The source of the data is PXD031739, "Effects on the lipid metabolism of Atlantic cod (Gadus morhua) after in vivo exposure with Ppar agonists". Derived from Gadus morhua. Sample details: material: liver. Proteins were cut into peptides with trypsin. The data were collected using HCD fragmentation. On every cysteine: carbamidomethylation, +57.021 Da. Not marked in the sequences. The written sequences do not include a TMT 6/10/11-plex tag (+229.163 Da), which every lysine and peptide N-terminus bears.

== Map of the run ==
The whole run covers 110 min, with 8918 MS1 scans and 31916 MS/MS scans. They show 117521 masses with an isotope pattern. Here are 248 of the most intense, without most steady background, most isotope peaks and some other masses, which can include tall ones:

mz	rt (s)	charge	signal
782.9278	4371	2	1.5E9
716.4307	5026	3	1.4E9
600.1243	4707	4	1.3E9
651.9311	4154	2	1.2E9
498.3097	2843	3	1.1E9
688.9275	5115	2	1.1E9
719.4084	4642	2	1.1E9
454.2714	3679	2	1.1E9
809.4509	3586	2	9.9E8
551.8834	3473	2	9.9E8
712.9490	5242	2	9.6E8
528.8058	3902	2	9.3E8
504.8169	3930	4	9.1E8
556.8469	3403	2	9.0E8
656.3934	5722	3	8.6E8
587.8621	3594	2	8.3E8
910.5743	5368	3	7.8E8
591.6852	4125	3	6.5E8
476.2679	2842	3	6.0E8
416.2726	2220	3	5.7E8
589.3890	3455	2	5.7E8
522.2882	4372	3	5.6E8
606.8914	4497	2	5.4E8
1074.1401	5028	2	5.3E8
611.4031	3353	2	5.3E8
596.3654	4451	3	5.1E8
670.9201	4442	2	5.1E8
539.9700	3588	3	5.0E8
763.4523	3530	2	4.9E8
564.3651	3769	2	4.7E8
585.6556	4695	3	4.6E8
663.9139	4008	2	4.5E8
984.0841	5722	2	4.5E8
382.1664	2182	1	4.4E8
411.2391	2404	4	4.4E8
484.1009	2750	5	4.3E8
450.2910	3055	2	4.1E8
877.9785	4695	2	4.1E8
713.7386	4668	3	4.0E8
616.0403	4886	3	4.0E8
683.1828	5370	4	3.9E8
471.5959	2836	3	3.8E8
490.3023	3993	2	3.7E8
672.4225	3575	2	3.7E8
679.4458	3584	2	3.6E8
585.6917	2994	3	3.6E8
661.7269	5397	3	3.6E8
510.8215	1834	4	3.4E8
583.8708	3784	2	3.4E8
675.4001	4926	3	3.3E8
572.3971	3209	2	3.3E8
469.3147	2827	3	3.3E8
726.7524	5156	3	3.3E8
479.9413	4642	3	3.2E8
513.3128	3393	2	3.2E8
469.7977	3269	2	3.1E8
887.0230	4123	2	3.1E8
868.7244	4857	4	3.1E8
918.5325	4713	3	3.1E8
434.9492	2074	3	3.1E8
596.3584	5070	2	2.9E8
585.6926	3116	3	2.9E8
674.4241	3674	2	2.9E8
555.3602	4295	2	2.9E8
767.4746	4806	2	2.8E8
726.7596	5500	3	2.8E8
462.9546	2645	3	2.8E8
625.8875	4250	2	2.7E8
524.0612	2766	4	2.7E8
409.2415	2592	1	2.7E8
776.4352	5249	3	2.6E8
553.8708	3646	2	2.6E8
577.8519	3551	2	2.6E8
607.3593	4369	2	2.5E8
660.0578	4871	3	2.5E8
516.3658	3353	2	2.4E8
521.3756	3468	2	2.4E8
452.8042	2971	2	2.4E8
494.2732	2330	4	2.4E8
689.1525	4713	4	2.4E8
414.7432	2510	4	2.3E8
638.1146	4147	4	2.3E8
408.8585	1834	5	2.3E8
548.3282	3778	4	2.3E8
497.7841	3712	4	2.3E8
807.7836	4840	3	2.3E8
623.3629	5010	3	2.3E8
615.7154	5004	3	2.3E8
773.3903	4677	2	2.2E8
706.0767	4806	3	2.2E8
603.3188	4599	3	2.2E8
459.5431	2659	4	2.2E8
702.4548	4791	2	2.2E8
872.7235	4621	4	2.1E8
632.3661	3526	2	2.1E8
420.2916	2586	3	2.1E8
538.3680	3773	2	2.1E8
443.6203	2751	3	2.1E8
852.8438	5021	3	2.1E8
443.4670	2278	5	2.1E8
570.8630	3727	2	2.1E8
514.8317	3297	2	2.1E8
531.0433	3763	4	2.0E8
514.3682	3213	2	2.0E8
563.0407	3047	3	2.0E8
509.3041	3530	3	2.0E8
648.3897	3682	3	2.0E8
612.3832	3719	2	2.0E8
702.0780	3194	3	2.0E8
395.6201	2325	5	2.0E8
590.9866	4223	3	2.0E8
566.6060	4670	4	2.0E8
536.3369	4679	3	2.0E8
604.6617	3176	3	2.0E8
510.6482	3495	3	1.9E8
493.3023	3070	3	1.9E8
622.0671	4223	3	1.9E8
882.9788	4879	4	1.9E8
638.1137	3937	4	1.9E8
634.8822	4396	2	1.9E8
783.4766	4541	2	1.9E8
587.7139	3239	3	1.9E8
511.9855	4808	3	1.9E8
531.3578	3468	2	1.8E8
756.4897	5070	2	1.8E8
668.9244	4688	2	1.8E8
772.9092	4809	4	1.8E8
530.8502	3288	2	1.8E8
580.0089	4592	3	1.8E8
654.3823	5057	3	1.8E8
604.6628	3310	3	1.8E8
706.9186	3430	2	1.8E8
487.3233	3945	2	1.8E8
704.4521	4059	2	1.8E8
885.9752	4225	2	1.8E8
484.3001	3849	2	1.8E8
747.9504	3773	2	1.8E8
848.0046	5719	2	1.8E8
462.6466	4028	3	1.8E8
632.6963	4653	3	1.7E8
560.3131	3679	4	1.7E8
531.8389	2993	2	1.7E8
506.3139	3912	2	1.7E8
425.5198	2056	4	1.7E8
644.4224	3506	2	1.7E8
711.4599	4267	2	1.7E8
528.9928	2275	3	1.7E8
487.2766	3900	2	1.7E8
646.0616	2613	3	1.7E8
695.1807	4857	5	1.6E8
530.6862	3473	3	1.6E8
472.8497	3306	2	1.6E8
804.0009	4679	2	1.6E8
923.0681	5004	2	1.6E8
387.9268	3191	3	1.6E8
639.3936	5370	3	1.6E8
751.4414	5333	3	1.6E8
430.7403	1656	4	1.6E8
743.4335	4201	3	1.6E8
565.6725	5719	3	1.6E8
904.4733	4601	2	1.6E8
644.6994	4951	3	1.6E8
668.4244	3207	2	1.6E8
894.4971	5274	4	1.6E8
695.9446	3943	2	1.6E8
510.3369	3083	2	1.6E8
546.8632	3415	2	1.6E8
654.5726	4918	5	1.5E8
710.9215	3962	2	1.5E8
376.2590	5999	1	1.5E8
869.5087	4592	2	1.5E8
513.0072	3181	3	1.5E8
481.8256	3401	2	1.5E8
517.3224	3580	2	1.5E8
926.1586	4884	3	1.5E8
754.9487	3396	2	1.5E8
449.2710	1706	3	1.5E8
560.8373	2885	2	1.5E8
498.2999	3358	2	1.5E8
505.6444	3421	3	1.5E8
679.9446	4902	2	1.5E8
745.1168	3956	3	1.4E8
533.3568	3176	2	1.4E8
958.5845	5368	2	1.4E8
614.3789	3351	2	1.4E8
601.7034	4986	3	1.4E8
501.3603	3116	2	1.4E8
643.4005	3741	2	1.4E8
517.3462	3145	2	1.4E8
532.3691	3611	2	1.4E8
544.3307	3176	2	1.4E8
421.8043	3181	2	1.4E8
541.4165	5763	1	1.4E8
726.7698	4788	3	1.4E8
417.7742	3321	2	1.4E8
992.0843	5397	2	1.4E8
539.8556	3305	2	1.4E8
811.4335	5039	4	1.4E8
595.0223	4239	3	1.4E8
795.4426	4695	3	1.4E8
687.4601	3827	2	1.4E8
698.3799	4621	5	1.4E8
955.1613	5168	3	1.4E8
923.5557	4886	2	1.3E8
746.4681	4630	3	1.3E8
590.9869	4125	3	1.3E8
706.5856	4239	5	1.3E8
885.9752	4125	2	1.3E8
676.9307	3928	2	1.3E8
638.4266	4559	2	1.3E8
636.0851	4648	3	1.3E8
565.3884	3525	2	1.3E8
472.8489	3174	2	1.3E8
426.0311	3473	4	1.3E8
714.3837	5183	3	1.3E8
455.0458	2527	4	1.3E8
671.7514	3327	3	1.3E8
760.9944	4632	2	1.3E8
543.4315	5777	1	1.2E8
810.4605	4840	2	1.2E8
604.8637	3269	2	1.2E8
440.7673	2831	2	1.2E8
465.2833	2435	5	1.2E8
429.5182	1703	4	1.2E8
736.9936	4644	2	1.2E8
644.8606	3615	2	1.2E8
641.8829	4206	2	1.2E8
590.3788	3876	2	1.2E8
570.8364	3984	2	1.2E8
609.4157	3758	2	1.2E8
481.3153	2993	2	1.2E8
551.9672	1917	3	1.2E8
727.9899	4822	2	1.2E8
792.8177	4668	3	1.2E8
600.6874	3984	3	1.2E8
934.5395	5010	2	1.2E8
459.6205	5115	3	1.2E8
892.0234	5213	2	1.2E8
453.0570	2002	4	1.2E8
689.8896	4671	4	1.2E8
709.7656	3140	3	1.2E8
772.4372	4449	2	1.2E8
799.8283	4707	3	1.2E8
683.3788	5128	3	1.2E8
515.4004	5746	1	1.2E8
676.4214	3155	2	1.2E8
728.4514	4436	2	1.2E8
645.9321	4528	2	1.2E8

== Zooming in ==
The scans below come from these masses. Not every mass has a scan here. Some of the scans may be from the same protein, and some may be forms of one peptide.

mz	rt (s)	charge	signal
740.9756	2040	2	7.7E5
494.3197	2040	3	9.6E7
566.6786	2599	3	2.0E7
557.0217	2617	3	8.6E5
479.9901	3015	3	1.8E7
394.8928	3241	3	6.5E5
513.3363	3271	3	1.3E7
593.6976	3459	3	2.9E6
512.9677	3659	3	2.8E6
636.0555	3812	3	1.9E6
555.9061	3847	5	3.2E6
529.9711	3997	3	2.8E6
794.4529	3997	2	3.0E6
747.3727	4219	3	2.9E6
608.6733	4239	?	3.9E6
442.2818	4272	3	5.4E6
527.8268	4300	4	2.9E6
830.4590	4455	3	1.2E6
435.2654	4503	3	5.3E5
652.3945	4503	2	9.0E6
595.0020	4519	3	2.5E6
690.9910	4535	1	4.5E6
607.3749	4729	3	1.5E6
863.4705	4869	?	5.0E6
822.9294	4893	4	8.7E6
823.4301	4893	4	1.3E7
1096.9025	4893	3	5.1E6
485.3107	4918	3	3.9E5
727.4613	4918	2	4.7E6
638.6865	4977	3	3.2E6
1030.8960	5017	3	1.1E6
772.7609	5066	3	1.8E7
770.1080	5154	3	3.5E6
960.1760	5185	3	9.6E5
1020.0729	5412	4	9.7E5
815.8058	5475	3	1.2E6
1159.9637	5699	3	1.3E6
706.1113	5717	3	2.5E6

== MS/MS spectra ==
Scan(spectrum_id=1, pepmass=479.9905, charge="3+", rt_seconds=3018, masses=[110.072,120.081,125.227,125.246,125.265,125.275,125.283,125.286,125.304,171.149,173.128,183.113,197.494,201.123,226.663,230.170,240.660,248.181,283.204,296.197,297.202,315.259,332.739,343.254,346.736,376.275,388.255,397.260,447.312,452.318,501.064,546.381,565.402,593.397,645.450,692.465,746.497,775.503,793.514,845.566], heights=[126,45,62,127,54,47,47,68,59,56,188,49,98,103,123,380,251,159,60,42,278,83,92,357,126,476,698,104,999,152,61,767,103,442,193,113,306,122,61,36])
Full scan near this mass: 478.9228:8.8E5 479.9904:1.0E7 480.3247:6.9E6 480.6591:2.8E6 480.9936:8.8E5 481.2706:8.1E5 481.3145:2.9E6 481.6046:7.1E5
Peptide call: LHIVTVVAK 0.99
Protein: Chloride intracellular channel protein (clic5b, A0A8C4ZTU7)
Fragment ions:
y2+	447.31
y3+	546.38
b5-H2O++	388.26
y1+	376.28
b3+	593.40
intact tag	230.17
b1+	343.25
y5+	746.50
b3++	297.20
b2++	240.66
y4+	645.45
int. VT-CO	173.13
a2+	452.32
b4++	346.74
immonium H	110.07
b5-H2O+	775.50
b4+	692.47
b5++	397.26
int. VT	201.12
a3+	565.40
a1+	315.26
b5+	793.51
int. VT-H2O	183.11
y6+	845.57

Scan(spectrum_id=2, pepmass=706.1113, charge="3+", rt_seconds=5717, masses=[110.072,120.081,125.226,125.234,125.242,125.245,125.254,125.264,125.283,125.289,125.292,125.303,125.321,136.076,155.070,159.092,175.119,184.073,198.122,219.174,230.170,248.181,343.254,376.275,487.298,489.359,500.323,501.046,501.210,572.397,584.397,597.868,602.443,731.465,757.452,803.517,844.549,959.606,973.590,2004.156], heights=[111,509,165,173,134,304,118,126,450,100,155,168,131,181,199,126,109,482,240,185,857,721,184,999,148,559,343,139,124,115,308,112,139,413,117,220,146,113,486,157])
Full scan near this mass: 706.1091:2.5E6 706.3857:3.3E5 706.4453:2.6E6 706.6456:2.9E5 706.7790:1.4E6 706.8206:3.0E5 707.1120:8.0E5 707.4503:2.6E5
Peptide call: IIQFLELAGVSNLLK 0.99
Protein: ATP-binding cassette sub-family D member 4 (abcd4, A0A8C5BPQ4)
Fragment ions:
y1+	376.28
intact tag	230.17
y2+	489.36
immonium F	120.08
b6+	973.59
b4+	731.47
b3+	584.40
y5+	803.52
b1+	343.25
b5+	844.55
y3+	602.44
y7+	959.61

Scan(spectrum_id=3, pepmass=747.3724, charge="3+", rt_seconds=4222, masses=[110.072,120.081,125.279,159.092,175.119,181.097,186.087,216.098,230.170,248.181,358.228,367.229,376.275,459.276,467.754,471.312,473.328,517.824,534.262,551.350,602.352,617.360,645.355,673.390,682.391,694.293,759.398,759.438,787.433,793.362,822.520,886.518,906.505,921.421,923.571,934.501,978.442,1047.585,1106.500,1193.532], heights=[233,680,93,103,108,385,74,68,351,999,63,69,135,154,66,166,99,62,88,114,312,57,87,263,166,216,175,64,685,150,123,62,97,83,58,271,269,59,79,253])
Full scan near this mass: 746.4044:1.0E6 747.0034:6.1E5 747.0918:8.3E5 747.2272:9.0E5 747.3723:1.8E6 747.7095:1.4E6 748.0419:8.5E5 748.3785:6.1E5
Peptide call: GALMANFLSQGQVCSNGTR 0.99
Protein: Aldehyde dehydrogenase 9 family, member A1b (A0A8C5CYA3)
Fragment ions:
b6+	787.43
immonium F	120.08
intact tag	230.17
b4+	602.35
b7+	934.50
y9+	978.44
b5+	673.39
y11+	1193.53
y6+	694.29
b3+	471.31
y7+	793.36
y1+	175.12
a7+	906.51
y5+	534.26
y8+	921.42
y10+	1106.50
int. AN	186.09
int. SQ	216.10
a6+	759.44
b2+	358.23
b8+	1047.59

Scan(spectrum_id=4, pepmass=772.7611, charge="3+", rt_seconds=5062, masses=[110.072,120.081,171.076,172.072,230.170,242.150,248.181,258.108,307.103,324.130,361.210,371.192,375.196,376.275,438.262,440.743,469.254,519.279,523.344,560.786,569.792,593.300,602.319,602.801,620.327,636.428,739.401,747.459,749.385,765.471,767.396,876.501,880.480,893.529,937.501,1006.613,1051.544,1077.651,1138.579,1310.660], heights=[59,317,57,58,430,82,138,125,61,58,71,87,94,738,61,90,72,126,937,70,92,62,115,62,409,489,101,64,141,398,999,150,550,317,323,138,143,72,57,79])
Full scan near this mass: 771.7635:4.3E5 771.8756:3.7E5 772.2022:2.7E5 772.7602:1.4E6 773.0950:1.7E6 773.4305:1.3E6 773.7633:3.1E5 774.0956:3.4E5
Peptide call: MSATFIGNSTAIQEIFK 0.95
Protein: Tubulin beta chain (tubb6, A0A8C4Z8U4)
Fragment ions:
b5+	767.40
y2+	523.34
y1+	376.28
b6+	880.48
y3+	636.43
intact tag	230.17
b4+	620.33
y4+	765.47
b7+	937.50
immonium F	120.08
y5+	893.53
y5-NH3+	876.50
b8+	1051.54
b5-H2O+	749.39
y6+	1006.61
b3+	519.28
int. QE	258.11
b4-H2O+	602.32
a5+	739.40
int. IQE	371.19
int. IQ	242.15
b11+	1310.66
y7+	1077.65
b1+	361.21
y4-H2O+	747.46
y5-H2O++	438.26
int. GN	172.07
b9+	1138.58

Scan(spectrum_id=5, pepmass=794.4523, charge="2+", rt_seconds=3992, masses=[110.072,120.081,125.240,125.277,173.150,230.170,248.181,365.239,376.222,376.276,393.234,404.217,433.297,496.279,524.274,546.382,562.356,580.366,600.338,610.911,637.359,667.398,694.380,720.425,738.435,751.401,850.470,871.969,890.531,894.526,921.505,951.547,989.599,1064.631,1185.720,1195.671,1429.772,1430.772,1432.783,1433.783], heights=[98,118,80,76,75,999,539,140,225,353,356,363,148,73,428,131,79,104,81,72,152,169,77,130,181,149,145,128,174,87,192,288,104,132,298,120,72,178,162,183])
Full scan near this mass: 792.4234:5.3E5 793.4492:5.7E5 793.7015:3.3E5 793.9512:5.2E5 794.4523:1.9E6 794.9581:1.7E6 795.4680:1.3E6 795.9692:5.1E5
Peptide call: YMIGGVASGFK 0.99
Protein: Gelsolin (gsna, A0A8C5FE14)
Fragment ions:
intact tag	230.17
b2+	524.27
b1+	393.23
y1+	376.28
y8+	951.55
b7+	921.51
y5+	738.44
y4+	667.40
b3+	637.36
b5+	751.40
b6+	850.47
a1+	365.24
y9+	1064.63
y5-H2O+	720.43
y10+	1195.67
immonium F	120.08
y3+	580.37
y7+	894.53
y3-H2O+	562.36
b4+	694.38
a2+	496.28

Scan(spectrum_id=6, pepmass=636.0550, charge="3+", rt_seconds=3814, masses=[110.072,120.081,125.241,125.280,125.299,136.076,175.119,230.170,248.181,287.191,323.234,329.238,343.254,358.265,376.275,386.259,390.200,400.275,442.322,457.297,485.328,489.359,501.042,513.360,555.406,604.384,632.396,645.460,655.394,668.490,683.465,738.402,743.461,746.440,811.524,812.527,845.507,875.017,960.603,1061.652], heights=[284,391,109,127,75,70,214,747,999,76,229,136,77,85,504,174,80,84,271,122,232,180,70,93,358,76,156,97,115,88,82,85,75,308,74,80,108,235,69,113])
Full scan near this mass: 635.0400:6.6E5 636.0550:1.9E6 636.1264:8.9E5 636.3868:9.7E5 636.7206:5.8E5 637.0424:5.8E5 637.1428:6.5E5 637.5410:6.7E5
Peptide call: GVVFNVTTVDLKR 0.99
Protein: Chloride intracellular channel protein (clic5b, A0A8C4ZTU7)
Fragment ions:
intact tag	230.17
immonium F	120.08
b5+	746.44
b3+	485.33
y3++	323.23
y1+	175.12
b2+	386.26
b4+	632.40
y7+	1061.65
b6+	845.51
y3+	645.46
a2+	358.27
b1+	287.19
y4-NH3+	743.46
y6+	960.60

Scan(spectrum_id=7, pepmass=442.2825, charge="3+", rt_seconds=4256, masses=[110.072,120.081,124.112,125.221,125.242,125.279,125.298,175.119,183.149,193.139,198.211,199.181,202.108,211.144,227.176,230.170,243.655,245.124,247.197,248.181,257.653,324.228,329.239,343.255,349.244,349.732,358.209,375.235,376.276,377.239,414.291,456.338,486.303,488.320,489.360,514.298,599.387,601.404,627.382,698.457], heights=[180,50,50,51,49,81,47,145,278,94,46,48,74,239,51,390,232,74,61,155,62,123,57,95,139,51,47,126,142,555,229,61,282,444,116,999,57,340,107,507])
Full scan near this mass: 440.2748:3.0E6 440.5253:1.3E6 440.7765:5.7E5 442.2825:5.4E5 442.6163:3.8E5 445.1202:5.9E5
Peptide call: FHIPLLLSR 0.99
Protein: 5-hydroxyisourate hydrolase (A0A8C5BDG9)
Fragment ions:
b2+	514.30
b1+	377.24
y6+	698.46
y4+	488.32
intact tag	230.17
y5+	601.40
a2+	486.30
int. IP-CO	183.15
int. IP	211.14
immonium H	110.07
y1+	175.12
a1+	349.24
y3+	375.24
int. IPL	324.23
b3+	627.38
y2-NH3+	245.12
b2++	257.65
a3+	599.39
y6++	349.73
int. LL	227.18
immonium F	120.08
int. LL-CO	199.18
y3-NH3+	358.21

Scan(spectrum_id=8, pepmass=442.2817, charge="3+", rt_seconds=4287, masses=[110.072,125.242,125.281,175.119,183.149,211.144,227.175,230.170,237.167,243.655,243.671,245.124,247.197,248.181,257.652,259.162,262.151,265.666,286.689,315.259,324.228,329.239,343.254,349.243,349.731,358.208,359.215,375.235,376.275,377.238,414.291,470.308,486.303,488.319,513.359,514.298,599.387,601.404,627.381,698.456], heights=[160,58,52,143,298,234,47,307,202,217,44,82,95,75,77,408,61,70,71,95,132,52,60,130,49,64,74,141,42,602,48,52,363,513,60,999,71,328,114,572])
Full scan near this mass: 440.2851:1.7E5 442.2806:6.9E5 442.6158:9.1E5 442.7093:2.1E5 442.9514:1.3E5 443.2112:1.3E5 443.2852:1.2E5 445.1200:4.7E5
Same precursor as scan 7. Shared peaks include that scan's b2++, b3+, y1+, y3+, y4+, y5+, y6+ and y6++.
Peptide call: FHIPLLLSR 0.99
Protein: 5-hydroxyisourate hydrolase (A0A8C5BDG9)
Fragment ions:
b2+	514.30
b1+	377.24
y6+	698.46
y4+	488.32
a2+	486.30
y5+	601.40
intact tag	230.17
int. IP-CO	183.15
int. IP	211.14
immonium H	110.07
y1+	175.12
y3+	375.24
int. IPL	324.23
a1+	349.24
b3+	627.38
y2-NH3+	245.12
b2++	257.65
a3+	599.39
y3-NH3+	358.21
y2+	262.15
y4-H2O+	470.31
y6++	349.73
int. LL	227.18

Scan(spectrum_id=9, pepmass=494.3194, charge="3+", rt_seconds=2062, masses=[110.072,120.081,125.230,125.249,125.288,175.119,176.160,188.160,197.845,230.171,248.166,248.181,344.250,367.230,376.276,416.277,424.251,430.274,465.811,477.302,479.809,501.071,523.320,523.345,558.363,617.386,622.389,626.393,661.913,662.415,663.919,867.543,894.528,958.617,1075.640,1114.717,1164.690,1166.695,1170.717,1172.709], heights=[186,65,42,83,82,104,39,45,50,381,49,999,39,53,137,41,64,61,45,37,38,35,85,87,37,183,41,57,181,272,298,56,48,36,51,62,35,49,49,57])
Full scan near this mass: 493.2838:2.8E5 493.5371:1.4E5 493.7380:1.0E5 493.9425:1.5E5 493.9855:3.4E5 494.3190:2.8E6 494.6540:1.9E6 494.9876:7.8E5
Peptide call: KGAGSVFK 0.90
Protein: Large ribosomal subunit protein uL2 (rpl8, A0A8C5F7R7)
Fragment ions:
intact tag	230.17
y1+	376.28
y2+	523.35
immonium F	120.08
b5++	430.27
y7+	894.53
b6++	479.81
b6+	958.62

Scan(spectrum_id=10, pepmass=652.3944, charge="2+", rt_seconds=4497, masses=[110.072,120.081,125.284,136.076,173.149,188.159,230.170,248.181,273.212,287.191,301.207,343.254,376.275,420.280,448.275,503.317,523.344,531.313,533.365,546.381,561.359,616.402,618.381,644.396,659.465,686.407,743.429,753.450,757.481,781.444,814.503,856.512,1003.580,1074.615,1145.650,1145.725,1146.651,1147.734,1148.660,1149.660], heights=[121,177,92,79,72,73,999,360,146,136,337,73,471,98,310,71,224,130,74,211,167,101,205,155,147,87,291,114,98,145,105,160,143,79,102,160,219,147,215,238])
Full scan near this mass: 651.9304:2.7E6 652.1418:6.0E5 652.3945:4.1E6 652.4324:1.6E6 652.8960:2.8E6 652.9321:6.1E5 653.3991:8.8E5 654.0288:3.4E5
Peptide call: AFLGYFK 0.99
Protein: Gelsolin (gsna, A0A8C5FE14)
Fragment ions:
intact tag	230.17
y1+	376.28
b1+	301.21
b2+	448.28
y4+	743.43
y2+	523.34
b4+	618.38
immonium F	120.08
b3+	561.36
y5+	856.51
a1+	273.21
b5+	781.44
y6+	1003.58
a5+	753.45
a2+	420.28
y3+	686.41
immonium Y	136.08
a3+	533.37
Looks chimeric with: GPFLLGIK, 2+, precursor 651.93. Ions: b3+ 531.31, y3+ 546.38, b4+ 644.40, y4+ 659.47, b5+ 757.48, b6+ 814.50

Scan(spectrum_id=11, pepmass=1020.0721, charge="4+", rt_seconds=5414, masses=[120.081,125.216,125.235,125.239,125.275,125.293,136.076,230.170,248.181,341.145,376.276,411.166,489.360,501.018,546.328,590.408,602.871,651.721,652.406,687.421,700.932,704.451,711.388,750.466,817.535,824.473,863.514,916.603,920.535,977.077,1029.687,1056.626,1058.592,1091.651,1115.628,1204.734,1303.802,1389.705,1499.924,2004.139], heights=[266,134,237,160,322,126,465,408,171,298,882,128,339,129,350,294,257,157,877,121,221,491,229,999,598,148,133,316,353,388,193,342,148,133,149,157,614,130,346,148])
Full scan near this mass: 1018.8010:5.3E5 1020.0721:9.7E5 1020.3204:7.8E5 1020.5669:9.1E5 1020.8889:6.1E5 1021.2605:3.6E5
Peptide call: IEKFDLVPVPENLYGGFYTGDAYLVLNTIK via the M+1 peak 0.99
Protein: Gelsolin (gsna, A0A8C5FE14)
Fragment ions:
b9++	750.47
y1+	376.28
b7++	652.41
b7+	1303.80
y5+	817.54
y4+	704.45
immonium Y	136.08
intact tag	230.17
b13++	977.08
b12++	920.54
b5++	546.33
b9+	1499.92
y2+	489.36
y6+	916.60
int. PEN	341.15
y3+	590.41
immonium F	120.08
b6++	602.87
b8++	700.93
y7+	1029.69
b6+	1204.73
b16++	1115.63
b11++	863.51
b5+	1091.65
y4-NH3+	687.42

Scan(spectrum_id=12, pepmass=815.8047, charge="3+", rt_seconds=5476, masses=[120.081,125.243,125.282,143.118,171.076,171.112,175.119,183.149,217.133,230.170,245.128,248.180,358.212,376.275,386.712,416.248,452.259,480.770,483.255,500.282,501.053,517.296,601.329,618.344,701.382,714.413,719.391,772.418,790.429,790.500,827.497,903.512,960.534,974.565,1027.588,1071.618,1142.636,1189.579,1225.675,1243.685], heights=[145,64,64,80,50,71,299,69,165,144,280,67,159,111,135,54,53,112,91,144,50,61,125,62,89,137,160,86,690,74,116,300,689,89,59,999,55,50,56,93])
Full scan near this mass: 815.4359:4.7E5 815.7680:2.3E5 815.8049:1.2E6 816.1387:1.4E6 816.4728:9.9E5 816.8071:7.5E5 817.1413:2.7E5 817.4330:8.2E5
Peptide call: WTTTAIGLSTIPFIITPIDR 0.99
Protein: Mitochondrial fission process protein 1 (mtfp1, A0A8C5F6J0)
Fragment ions:
y9+	1071.62
b5+	790.43
b7+	960.53
b6+	903.51
y1+	175.12
int. PF	245.13
int. PF-CO	217.13
b4+	719.39
int. IPF	358.21
immonium F	120.08
intact tag	230.17
y4+	500.28
y6+	714.41
y5+	601.33
y7+	827.50
b10-H2O+	1243.69
y4-NH3+	483.26
y8+	974.57
b4-H2O+	701.38
b5-H2O+	772.42
int. IG-CO	143.12
int. IG	171.11
b3+	618.34
b2+	517.30
b9-H2O+	1142.64
b1+	416.25

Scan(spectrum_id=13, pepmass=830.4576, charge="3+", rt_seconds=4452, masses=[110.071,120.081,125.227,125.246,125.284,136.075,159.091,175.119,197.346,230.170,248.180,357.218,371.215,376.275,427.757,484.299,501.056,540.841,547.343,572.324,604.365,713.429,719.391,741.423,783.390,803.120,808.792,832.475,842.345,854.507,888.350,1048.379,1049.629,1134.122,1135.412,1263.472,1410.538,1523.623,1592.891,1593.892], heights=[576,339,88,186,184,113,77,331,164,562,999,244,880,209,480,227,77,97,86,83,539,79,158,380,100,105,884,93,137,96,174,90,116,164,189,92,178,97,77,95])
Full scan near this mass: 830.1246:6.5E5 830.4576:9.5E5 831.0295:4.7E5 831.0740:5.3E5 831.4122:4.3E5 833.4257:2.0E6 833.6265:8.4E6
Peptide call: M(+15.99)SATFIGNSTAIQEIFKR via the M+1 peak 0.55
Protein: Tubulin beta chain (tubb6, A0A8C4Z8U4), if the peptide is right
Fragment ions:
p-CH4SO+++	808.79
intact tag	230.17
immonium F	120.08
y1+	175.12
b5-CH4SO+	719.39
y6+	1049.63
b5+	783.39
y12+ 13C	1593.89
b6-CH4SO+	832.48
b4-CH4SO+	572.32
y12+	1592.89

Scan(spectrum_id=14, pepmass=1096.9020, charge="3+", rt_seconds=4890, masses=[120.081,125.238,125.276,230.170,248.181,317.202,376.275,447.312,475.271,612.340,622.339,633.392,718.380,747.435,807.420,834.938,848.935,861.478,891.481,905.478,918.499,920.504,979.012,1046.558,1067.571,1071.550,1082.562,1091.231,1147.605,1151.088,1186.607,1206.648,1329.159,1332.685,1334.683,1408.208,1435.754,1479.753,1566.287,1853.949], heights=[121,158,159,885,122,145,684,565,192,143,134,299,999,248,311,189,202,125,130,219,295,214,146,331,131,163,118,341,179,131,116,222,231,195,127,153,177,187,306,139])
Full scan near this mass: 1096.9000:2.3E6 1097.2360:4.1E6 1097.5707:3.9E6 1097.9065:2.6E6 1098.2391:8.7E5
Peptide call: SGTFGQLFRPDNFIFGQTGAGNNWAK 0.99
Protein: Tubulin beta chain (tubb6, A0A8C4Z8U4)
Fragment ions:
b11++	718.38
intact tag	230.17
y1+	376.28
y2+	447.31
p-NH3+++	1091.23
y8+	1046.56
b6+	807.42
y3+	633.39
y6+	918.50
y4+	747.44
b9-NH3+	1206.65
b14++	905.48
b7+	920.50
b13++	848.94
y11+	1332.69
b3+	475.27
y12+	1479.75
y9+	1147.61
b11+	1435.75
b17++	1071.55
b15++	979.01
b1+	317.20
b9++	612.34
y15+	1853.95
b4+	622.34
b8+	1067.57
y5+	861.48
immonium F	120.08

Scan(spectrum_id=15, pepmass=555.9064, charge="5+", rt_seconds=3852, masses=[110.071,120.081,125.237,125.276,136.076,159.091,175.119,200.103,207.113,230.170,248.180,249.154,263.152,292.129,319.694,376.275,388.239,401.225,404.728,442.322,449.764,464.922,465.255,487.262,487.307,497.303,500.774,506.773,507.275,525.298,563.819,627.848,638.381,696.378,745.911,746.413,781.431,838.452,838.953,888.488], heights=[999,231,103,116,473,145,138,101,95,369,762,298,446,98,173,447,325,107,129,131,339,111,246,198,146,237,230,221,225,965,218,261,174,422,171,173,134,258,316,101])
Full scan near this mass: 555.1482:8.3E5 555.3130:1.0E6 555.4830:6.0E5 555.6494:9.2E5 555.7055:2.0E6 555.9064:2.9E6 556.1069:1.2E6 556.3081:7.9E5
Peptide call: TGHLYAGAVNAVHQLDAALRPQSR via the M+1 peak 0.98
Protein: Plexin b2a, tandem duplicate 1 (LOC115542582, A0A8C5BC68)
Fragment ions:
immonium H	110.07
b3+	525.30
immonium Y	136.08
b3++	263.15
y12++	696.38
intact tag	230.17
y8++	449.76
b2+	388.24
y15++ 13C	838.95
y11++	627.85
y15++	838.45
b7++	465.26
a3+	497.30
b8++	500.77
y9++	507.28
y10++	563.82
y4+	487.26
b4+	638.38
y13++ 13C	746.41
b4++	319.69
y13++	745.91
y1+	175.12
y14++	781.43
b5++	401.23
int. AGA	200.10
int. YAG	292.13

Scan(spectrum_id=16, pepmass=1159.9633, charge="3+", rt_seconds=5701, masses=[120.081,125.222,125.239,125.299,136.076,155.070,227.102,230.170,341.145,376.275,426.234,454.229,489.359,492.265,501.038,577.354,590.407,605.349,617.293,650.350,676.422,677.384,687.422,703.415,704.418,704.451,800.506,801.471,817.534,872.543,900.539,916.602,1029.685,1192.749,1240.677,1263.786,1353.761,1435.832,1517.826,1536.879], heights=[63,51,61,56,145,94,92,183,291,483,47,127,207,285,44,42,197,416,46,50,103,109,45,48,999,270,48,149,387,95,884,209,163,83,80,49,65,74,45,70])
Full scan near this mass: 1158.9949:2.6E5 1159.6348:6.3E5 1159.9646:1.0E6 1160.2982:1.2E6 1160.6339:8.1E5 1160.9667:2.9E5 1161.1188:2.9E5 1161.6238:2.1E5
Peptide call: FDLVPVPENLYGGFYTGDAYLVLNTIK via the M+1 peak 0.99
Protein: Gelsolin (gsna, A0A8C5FE14)
Fragment ions:
b4+	704.42
b6+	900.54
y1+	376.28
b3+	605.35
y5+	817.53
int. PEN	341.15
b2+	492.27
y4+	704.45
y6+	916.60
y2+	489.36
y3+	590.41
intact tag	230.17
y7+	1029.69
b5+	801.47
immonium Y	136.08
int. PENL	454.23
a4+	676.42
a6+	872.54
int. PE	227.10
y8+	1192.75
b9+	1240.68
y11+	1435.83
y12+	1536.88
b10+	1353.76
immonium F	120.08
int. PVPENL	650.35
y9+	1263.79
y5-NH3+	800.51
int. PENLY	617.29
y4-NH3+	687.42
a3+	577.35

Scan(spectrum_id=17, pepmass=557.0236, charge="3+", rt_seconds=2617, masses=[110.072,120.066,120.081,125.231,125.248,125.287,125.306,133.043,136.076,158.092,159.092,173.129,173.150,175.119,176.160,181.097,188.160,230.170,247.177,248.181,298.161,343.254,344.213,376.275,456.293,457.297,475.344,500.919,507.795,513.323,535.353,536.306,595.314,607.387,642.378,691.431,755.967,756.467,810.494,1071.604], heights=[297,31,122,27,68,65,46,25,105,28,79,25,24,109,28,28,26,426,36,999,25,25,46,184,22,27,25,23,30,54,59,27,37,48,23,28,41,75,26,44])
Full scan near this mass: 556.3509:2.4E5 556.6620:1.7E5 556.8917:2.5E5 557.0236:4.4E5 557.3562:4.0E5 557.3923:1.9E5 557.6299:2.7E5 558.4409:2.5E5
Peptide call: unknown

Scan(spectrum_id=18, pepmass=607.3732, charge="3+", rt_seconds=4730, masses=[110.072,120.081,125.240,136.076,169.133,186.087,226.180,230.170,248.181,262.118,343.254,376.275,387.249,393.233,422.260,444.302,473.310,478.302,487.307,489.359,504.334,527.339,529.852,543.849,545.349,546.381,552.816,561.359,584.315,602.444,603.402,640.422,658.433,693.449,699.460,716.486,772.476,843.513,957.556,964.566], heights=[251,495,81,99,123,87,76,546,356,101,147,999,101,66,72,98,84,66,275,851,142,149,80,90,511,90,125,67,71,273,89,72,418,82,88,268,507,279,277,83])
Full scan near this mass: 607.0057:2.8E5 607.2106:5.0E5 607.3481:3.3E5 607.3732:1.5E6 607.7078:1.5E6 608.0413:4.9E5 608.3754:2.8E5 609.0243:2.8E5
Peptide call: LTTLNANFNLLK 0.99
Protein: Mimecan (ognb, A0A8C4Z0Y4)
Fragment ions:
y1+	376.28
y2+	489.36
intact tag	230.17
b3+	545.35
b5+	772.48
immonium F	120.08
b4+	658.43
b6+	843.51
b7+	957.56
y3+	602.44
y4+	716.49
b3-H2O+	527.34
b1+	343.25
int. NF	262.12
b2+	444.30
y4-NH3+	699.46
int. NA	186.09
b4-H2O+	640.42

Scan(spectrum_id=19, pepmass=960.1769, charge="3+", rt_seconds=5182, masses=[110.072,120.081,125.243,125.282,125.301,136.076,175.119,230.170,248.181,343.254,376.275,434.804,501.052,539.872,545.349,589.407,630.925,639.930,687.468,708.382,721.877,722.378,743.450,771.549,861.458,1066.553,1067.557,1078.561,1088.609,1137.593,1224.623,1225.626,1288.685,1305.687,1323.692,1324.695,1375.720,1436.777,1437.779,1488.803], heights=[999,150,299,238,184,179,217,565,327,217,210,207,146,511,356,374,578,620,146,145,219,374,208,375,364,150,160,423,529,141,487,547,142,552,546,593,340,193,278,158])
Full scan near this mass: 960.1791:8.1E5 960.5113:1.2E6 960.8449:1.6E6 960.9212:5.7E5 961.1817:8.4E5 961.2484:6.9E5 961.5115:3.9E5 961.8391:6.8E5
Peptide call: LTTPTYGDLNHLVSATMSGITTSLR 0.90
Protein: Tubulin beta chain (tubb6, A0A8C4Z8U4)
Fragment ions:
immonium H	110.07
y13+ 13C	1324.70
intact tag	230.17
b10+	1305.69
y12+ 13C	1225.63
y13+	1323.69
y12+	1224.62
b8+	1078.56
b11++ 13C	722.38
b3+	545.35
y14+ 13C	1437.78
b11++	721.88
y1+	175.12
b1+	343.25
b5+	743.45
y14+	1436.78
immonium Y	136.08
y10+ 13C	1067.56
y10+	1066.55
y11+	1137.59

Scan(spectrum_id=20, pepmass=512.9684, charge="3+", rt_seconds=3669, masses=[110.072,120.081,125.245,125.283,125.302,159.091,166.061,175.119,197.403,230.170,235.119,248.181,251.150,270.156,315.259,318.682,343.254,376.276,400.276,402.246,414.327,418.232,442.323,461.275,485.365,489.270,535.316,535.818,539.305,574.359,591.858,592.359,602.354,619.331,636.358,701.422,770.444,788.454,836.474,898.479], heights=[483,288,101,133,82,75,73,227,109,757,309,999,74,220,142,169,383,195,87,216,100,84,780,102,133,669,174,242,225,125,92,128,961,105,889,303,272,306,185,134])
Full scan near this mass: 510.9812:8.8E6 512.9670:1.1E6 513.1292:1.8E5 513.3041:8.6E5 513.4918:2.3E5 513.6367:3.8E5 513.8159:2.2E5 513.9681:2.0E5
Peptide call: MGALVSLPHLNR 0.99
Protein: Aldehyde dehydrogenase 9 family, member A1b (A0A8C5CYA3)
Fragment ions:
b4+	602.35
y5+	636.36
intact tag	230.17
b3+	489.27
immonium H	110.07
int. PH	235.12
b6+	788.45
b5+	701.42
b6-H2O+	770.44
y1+	175.12
y4+	539.31
y4++	270.16
y3+	402.25
y7+	836.47
y5++	318.68
a4+	574.36
y5-NH3+	619.33
a3+	461.28
b2+	418.23
int. HL	251.15

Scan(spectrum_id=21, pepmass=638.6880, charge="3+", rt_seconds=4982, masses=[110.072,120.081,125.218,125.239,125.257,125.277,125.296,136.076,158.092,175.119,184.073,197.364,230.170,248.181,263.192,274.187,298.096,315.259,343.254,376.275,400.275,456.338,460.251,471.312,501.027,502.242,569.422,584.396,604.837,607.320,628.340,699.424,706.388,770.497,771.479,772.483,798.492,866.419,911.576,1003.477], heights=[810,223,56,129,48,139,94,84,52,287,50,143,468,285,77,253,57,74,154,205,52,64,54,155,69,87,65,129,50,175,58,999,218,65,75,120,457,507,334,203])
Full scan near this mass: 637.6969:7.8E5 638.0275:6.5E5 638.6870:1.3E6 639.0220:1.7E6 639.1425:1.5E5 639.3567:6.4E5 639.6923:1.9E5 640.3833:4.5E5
Peptide call: LGALDVLHCVFGEVR 0.99
Protein: Plexin b2a, tandem duplicate 1 (LOC115542582, A0A8C5BC68)
Fragment ions:
b5+	699.42
immonium H	110.07
y7+	866.42
intact tag	230.17
b6+	798.49
b7+	911.58
y1+	175.12
y2+	274.19
immonium F	120.08
y6+	706.39
y8+	1003.48
y5+	607.32
b3+	471.31
b1+	343.25
b4+	584.40
y8++	502.24
a1+	315.26
a6+	770.50
int. HC	298.10
y4+	460.25
y1-NH3+	158.09
b2+	400.28
b9++	604.84

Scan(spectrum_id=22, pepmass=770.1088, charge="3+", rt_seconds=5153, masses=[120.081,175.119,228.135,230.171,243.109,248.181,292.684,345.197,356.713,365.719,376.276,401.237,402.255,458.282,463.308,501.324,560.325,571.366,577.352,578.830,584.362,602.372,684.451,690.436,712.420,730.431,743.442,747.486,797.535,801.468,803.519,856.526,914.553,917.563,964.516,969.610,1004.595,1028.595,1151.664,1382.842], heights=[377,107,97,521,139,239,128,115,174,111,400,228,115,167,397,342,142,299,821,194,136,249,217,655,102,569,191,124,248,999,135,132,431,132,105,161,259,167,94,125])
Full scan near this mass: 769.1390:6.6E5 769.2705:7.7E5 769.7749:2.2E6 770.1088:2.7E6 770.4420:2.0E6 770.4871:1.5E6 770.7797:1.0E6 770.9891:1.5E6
Peptide call: ATVTQALNQFSNLLNSK via the M+1 peak 0.99
Protein: Plexin b2a, tandem duplicate 1 (LOC115542582, A0A8C5BC68)
Fragment ions:
b6+	801.47
y3+	577.35
y4+	690.44
b5+	730.43
intact tag	230.17
b7+	914.55
y1+	376.28
y2+	463.31
immonium F	120.08
b3+	501.32
y7+	1004.60
b4+	602.37
b8+	1028.60
y3-NH3+	560.33
int. NQ	243.11
b4-H2O+	584.36
y5+	803.52
y6+	917.56
b2+	402.26
b5-H2O+	712.42
int. LN	228.14
y8+	1151.66

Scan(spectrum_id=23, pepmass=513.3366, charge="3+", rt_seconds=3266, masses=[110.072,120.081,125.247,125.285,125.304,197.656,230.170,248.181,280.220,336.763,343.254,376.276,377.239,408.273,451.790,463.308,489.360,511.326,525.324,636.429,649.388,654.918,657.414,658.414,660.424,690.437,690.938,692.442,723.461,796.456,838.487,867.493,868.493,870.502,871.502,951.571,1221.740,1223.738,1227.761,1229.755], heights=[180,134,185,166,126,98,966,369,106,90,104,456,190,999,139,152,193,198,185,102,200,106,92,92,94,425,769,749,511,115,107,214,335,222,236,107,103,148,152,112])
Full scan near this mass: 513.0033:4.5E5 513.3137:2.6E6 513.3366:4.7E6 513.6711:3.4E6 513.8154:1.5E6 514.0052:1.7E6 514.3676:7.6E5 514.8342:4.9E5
Peptide call: KLDSFLK 0.85 or KIDSFLK 0.10
I/L variants: identical fragment masses.
Protein: glycogenin glucosyltransferase (gyg1a, A0A8C4ZH33)
Fragment ions (best match):
b3++	408.27
intact tag	230.17
y4+	723.46
y1+	376.28
y2+	489.36
b5++	525.32
b4++	451.79
immonium F	120.08
y6+	951.57
y5+	838.49
y3+	636.43

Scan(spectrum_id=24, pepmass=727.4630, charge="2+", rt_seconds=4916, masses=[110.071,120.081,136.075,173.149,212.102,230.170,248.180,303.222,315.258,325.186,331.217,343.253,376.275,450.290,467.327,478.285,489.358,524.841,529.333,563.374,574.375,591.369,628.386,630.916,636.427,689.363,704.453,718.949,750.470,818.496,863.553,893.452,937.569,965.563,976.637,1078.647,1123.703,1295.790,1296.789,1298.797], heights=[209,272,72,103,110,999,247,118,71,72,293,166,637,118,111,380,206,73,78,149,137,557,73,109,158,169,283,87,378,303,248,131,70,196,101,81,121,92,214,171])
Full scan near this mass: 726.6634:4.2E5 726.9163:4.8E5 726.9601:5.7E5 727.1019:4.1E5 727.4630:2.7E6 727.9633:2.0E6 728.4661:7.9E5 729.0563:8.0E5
Peptide call: TFLINFIK 0.99
Protein: Plexin b2a, tandem duplicate 1 (LOC115542582, A0A8C5BC68)
Fragment ions:
intact tag	230.17
y1+	376.28
b3+	591.37
b2+	478.29
y4+	750.47
b5+	818.50
b1+	331.22
b4+	704.45
immonium F	120.08
y5+	863.55
y2+	489.36
b6+	965.56
y3+	636.43
a3+	563.37
y7+	1123.70
a1+	303.22
a2+	450.29
y6+	976.64
p-NH3++	718.95
b7+	1078.65
a6+	937.57

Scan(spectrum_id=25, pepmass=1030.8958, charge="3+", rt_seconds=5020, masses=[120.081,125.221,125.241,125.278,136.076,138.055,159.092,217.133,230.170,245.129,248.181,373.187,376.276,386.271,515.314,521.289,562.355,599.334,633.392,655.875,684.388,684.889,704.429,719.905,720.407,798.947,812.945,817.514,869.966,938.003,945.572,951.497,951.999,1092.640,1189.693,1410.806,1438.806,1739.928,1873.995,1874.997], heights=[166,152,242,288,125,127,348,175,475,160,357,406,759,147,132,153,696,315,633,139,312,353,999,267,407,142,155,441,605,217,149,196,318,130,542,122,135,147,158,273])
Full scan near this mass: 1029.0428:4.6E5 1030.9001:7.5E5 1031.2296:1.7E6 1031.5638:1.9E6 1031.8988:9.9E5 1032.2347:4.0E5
Peptide call: REPLGVCVGIGAWNYPFQIAAWK 0.99
Protein: Aldehyde dehydrogenase 9 family, member A1b (A0A8C5CYA3)
Fragment ions:
y4+	704.43
y1+	376.28
y2+	562.36
y3+	633.39
b14++	869.97
y8+	1189.69
intact tag	230.17
y5+	817.51
b12++ 13C	720.41
int. PFQ	373.19
b11++ 13C	684.89
immonium W	159.09
b15++ 13C	952.00
b9++	599.33
b11++	684.39
b12++	719.91
b15++	951.50
int. PF-CO	217.13
immonium F	120.08
int. PF	245.13
b13++	812.95
b7++	521.29
y6+	945.57
b1+	386.27
b10++	655.88
b12+	1438.81
b2+	515.31
y7+	1092.64
immonium Y	136.08
a12+	1410.81

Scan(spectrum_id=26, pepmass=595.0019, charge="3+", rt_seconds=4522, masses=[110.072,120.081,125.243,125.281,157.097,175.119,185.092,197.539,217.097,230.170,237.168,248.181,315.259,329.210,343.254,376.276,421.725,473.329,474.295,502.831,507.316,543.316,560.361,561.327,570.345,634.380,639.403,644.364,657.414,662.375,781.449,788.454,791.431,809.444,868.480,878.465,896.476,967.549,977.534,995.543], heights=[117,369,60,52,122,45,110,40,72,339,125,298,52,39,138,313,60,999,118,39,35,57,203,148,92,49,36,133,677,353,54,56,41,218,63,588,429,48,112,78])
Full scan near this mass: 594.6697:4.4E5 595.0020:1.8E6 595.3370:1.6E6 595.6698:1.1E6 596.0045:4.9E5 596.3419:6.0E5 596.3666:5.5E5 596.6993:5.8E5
Peptide call: IMSTFSVMPSPK 0.99
Protein: Tubulin beta chain (tubb6, A0A8C4Z8U4)
Fragment ions:
y2+	473.33
y4+	657.41
b6-H2O+	878.47
b6+	896.48
immonium F	120.08
b4+	662.38
intact tag	230.17
y1+	376.28
b5+	809.44
y3+	560.36
b3+	561.33
b1+	343.25
b4-H2O+	644.36
y2++	237.17
int. PS-CO	157.10
b2+	474.30
b7-H2O+	977.53
int. PS	185.09
b7+	995.54
a6+	868.48
b3-H2O+	543.32
y5+	788.45
a5+	781.45
a1+	315.26
a4+	634.38
a7+	967.55
b5-H2O+	791.43
y4++	329.21
y4-H2O+	639.40

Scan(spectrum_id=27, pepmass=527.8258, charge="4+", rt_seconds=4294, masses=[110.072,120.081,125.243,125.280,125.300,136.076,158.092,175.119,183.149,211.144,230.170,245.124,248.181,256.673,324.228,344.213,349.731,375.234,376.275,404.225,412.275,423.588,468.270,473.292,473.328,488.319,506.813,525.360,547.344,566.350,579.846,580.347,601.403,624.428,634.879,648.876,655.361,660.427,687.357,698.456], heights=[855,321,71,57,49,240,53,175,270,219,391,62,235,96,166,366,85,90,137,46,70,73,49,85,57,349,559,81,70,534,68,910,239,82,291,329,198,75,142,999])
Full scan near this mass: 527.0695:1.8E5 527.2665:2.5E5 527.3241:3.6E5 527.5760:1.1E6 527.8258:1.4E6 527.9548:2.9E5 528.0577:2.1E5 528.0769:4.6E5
Peptide call: NPVDKFHIPLLLSR via the M+1 peak 0.99
Protein: 5-hydroxyisourate hydrolase (A0A8C5BDG9)
Fragment ions:
y6+	698.46
b6++	580.35
immonium H	110.07
b5++	506.81
intact tag	230.17
b1+	344.21
y4+	488.32
b7++	648.88
immonium F	120.08
int. IP-CO	183.15
y5+	601.40
int. IP	211.14
b4+	655.36
y1+	175.12
int. IPL	324.23
y3+	375.23
y6++	349.73
int. DK	473.29
y2-NH3+	245.12
y1-NH3+	158.09

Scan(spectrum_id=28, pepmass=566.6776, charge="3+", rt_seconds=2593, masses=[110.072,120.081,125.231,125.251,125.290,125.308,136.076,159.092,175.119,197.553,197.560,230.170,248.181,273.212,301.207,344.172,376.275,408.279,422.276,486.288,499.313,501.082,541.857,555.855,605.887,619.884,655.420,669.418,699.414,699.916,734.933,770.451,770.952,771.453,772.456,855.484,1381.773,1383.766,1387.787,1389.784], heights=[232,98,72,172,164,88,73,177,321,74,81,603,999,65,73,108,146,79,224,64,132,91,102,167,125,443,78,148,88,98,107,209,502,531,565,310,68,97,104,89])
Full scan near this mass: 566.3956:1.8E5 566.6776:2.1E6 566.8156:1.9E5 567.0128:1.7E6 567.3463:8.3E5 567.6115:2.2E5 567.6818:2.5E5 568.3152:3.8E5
Peptide call: AGQKPGLQVWR 0.99
Protein: Gelsolin (gsna, A0A8C5FE14)
Fragment ions:
intact tag	230.17
b8++	619.88
y1+	175.12
y7+	855.48
b4++	422.28
immonium W	159.09
b7++	555.86
b9++	669.42
b6++	499.31
y2-NH3+	344.17
y10++ 13C	699.92
y10++	699.41
b1+	301.21
a1+	273.21
b3+	486.29

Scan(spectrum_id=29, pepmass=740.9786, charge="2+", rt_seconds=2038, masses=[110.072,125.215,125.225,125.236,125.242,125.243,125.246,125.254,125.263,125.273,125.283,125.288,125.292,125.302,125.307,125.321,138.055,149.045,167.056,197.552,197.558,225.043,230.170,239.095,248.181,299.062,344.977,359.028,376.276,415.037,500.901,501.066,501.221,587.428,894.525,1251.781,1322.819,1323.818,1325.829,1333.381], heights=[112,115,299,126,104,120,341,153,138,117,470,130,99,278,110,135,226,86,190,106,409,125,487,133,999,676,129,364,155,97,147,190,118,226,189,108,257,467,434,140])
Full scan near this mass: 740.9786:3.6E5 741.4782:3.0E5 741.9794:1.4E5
Peptide call: KGAGSVFK 0.90
Protein: Large ribosomal subunit protein uL2 (rpl8, A0A8C5F7R7)
Fragment ions:
intact tag	230.17
b1+	587.43
y7+	894.53
y1+	376.28

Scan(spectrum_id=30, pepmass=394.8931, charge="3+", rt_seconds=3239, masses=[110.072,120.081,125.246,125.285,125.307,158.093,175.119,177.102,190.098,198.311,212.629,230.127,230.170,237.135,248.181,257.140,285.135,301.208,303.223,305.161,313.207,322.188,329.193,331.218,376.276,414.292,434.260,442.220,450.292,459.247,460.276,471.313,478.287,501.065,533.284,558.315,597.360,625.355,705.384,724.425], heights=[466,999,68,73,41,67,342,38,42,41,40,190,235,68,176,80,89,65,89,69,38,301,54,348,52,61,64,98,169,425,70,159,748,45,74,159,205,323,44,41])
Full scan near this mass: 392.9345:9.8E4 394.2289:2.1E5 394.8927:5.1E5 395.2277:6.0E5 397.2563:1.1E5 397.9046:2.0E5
Peptide call: TFFVHFR 0.99
Protein: Alpha-mannosidase (man2b2, A0A8C5B1E4)
Fragment ions:
immonium F	120.08
b2+	478.29
immonium H	110.07
y3+	459.25
b1+	331.22
y1+	175.12
b3+	625.36
y2+	322.19
intact tag	230.17
a3+	597.36
y3++	230.13
a2+	450.29
y4+	558.32
y3-NH3+	442.22
a1+	303.22
int. HF	285.14
int. HF-CO	257.14
b2-H2O+	460.28
y2-NH3+	305.16
int. VH	237.14
y1-NH3+	158.09
y5+	705.38
b4+	724.43

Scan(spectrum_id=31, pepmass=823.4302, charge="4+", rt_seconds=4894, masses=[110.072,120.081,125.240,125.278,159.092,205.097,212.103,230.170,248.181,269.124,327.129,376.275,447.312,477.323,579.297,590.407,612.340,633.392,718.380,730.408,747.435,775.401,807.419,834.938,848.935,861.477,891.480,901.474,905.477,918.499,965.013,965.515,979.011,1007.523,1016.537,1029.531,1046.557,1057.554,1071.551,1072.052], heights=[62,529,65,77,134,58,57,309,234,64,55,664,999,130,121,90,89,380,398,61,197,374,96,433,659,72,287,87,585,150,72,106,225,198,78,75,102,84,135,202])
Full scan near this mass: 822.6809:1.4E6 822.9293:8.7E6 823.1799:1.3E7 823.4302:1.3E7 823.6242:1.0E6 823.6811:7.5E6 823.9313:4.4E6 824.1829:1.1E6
Peptide call: SGTFGQLFRPDNFIFGQTGAGNNWAK via the M+2 peak 0.99
Protein: Tubulin beta chain (tubb6, A0A8C4Z8U4)
Fragment ions:
y2+	447.31
y1+	376.28
b13++	848.94
b14++	905.48
immonium F	120.08
b11++	718.38
y3+	633.39
b12++	775.40
intact tag	230.17
b15++	979.01
b17++ 13C	1072.05
b16++	1007.52
y4+	747.44
y6+	918.50
b17++	1071.55
immonium W	159.09
y8+	1046.56
b6+	807.42
b9++	612.34
y6-NH3+	901.47
y8-NH3+	1029.53
y5+	861.48
y4-NH3+	730.41
int. FG	205.10
int. PDN	327.13

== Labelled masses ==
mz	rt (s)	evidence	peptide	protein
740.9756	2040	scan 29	KGAGSVFK	rpl8
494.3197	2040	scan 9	KGAGSVFK	rpl8
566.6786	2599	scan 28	AGQKPGLQVWR	gsna
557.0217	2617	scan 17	unassigned	-
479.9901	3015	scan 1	LHIVTVVAK	clic5b
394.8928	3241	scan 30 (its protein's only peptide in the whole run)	TFFVHFR	man2b2 (rests on one peptide)
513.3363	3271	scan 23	KLDSFLK	gyg1a
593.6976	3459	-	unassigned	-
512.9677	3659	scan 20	MGALVSLPHLNR	Aldehyde dehydrogenase 9 family, member A1b (A0A8C5CYA3)
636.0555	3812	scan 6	GVVFNVTTVDLKR	clic5b
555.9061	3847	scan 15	TGHLYAGAVNAVHQLDAALRPQSR via the M+1 peak	Plexin b2a, tandem duplicate 1 (A0A8C5BC68)
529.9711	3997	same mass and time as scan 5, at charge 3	YMIGGVASGFK	gsna
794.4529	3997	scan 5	YMIGGVASGFK	gsna
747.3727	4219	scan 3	GALMANFLSQGQVCSNGTR	Aldehyde dehydrogenase 9 family, member A1b (A0A8C5CYA3)
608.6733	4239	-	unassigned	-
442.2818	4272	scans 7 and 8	FHIPLLLSR	5-hydroxyisourate hydrolase (A0A8C5BDG9)
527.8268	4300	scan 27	NPVDKFHIPLLLSR via the M+1 peak	5-hydroxyisourate hydrolase (A0A8C5BDG9)
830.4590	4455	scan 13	M(+15.99)SATFIGNSTAIQEIFKR via the M+1 peak (uncertain)	tubb6, if the peptide is right
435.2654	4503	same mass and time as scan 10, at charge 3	AFLGYFK	gsna
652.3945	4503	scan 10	AFLGYFK	gsna
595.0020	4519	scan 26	IMSTFSVMPSPK	tubb6
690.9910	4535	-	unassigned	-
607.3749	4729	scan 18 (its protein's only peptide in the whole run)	LTTLNANFNLLK	ognb (rests on one peptide)
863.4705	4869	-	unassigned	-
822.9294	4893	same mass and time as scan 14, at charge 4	SGTFGQLFRPDNFIFGQTGAGNNWAK	tubb6
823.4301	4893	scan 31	SGTFGQLFRPDNFIFGQTGAGNNWAK via the M+2 peak	tubb6
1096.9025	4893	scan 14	SGTFGQLFRPDNFIFGQTGAGNNWAK	tubb6
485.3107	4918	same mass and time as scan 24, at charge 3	TFLINFIK	Plexin b2a, tandem duplicate 1 (A0A8C5BC68)
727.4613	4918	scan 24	TFLINFIK	Plexin b2a, tandem duplicate 1 (A0A8C5BC68)
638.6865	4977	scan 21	LGALDVLHCVFGEVR	Plexin b2a, tandem duplicate 1 (A0A8C5BC68)
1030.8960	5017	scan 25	REPLGVCVGIGAWNYPFQIAAWK	Aldehyde dehydrogenase 9 family, member A1b (A0A8C5CYA3)
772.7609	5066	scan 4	MSATFIGNSTAIQEIFK	tubb6
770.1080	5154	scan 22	ATVTQALNQFSNLLNSK via the M+1 peak	Plexin b2a, tandem duplicate 1 (A0A8C5BC68)
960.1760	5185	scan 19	LTTPTYGDLNHLVSATMSGITTSLR	tubb6
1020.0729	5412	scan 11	IEKFDLVPVPENLYGGFYTGDAYLVLNTIK via the M+1 peak	gsna
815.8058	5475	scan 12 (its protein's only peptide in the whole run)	WTTTAIGLSTIPFIITPIDR	mtfp1 (rests on one peptide)
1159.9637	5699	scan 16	FDLVPVPENLYGGFYTGDAYLVLNTIK via the M+1 peak	gsna
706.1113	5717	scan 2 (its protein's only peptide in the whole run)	IIQFLELAGVSNLLK	abcd4 (rests on one peptide)

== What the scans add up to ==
- Scans 1 and 6: 2 peptides of Chloride intracellular channel protein (clic5b, A0A8C4ZTU7). These scans cover residues 303-315 and 449-457 of its 507 residues.
- Scans 3, 20 and 25: 3 peptides of Aldehyde dehydrogenase 9 family, member A1b (A0A8C5CYA3). These scans cover residues 168-190, 299-317 and 351-362 of its 518 residues.
- Scans 4, 14, 19, 26 and 31: 4 peptides of Tubulin beta chain (tubb6, A0A8C4Z8U4). These scans cover residues 78-103, 163-174, 217-241 and 363-379 of its 445 residues. Scan 13 may belong here too.
- Scans 5, 10, 11, 16 and 28: 5 peptides of Gelsolin (gsna, A0A8C5FE14). These scans cover residues 72-112, 166-172 and 177-187 of its 795 residues.
- Scans 7, 8 and 27: 2 peptides of 5-hydroxyisourate hydrolase (A0A8C5BDG9). These scans cover residues 115-128 of its 137 residues.
- Scans 15, 21, 22 and 24: 4 peptides of Plexin b2a, tandem duplicate 1 (LOC115542582, A0A8C5BC68). These scans cover residues 63-86, 580-594 and 1350-1374 of its 1895 residues.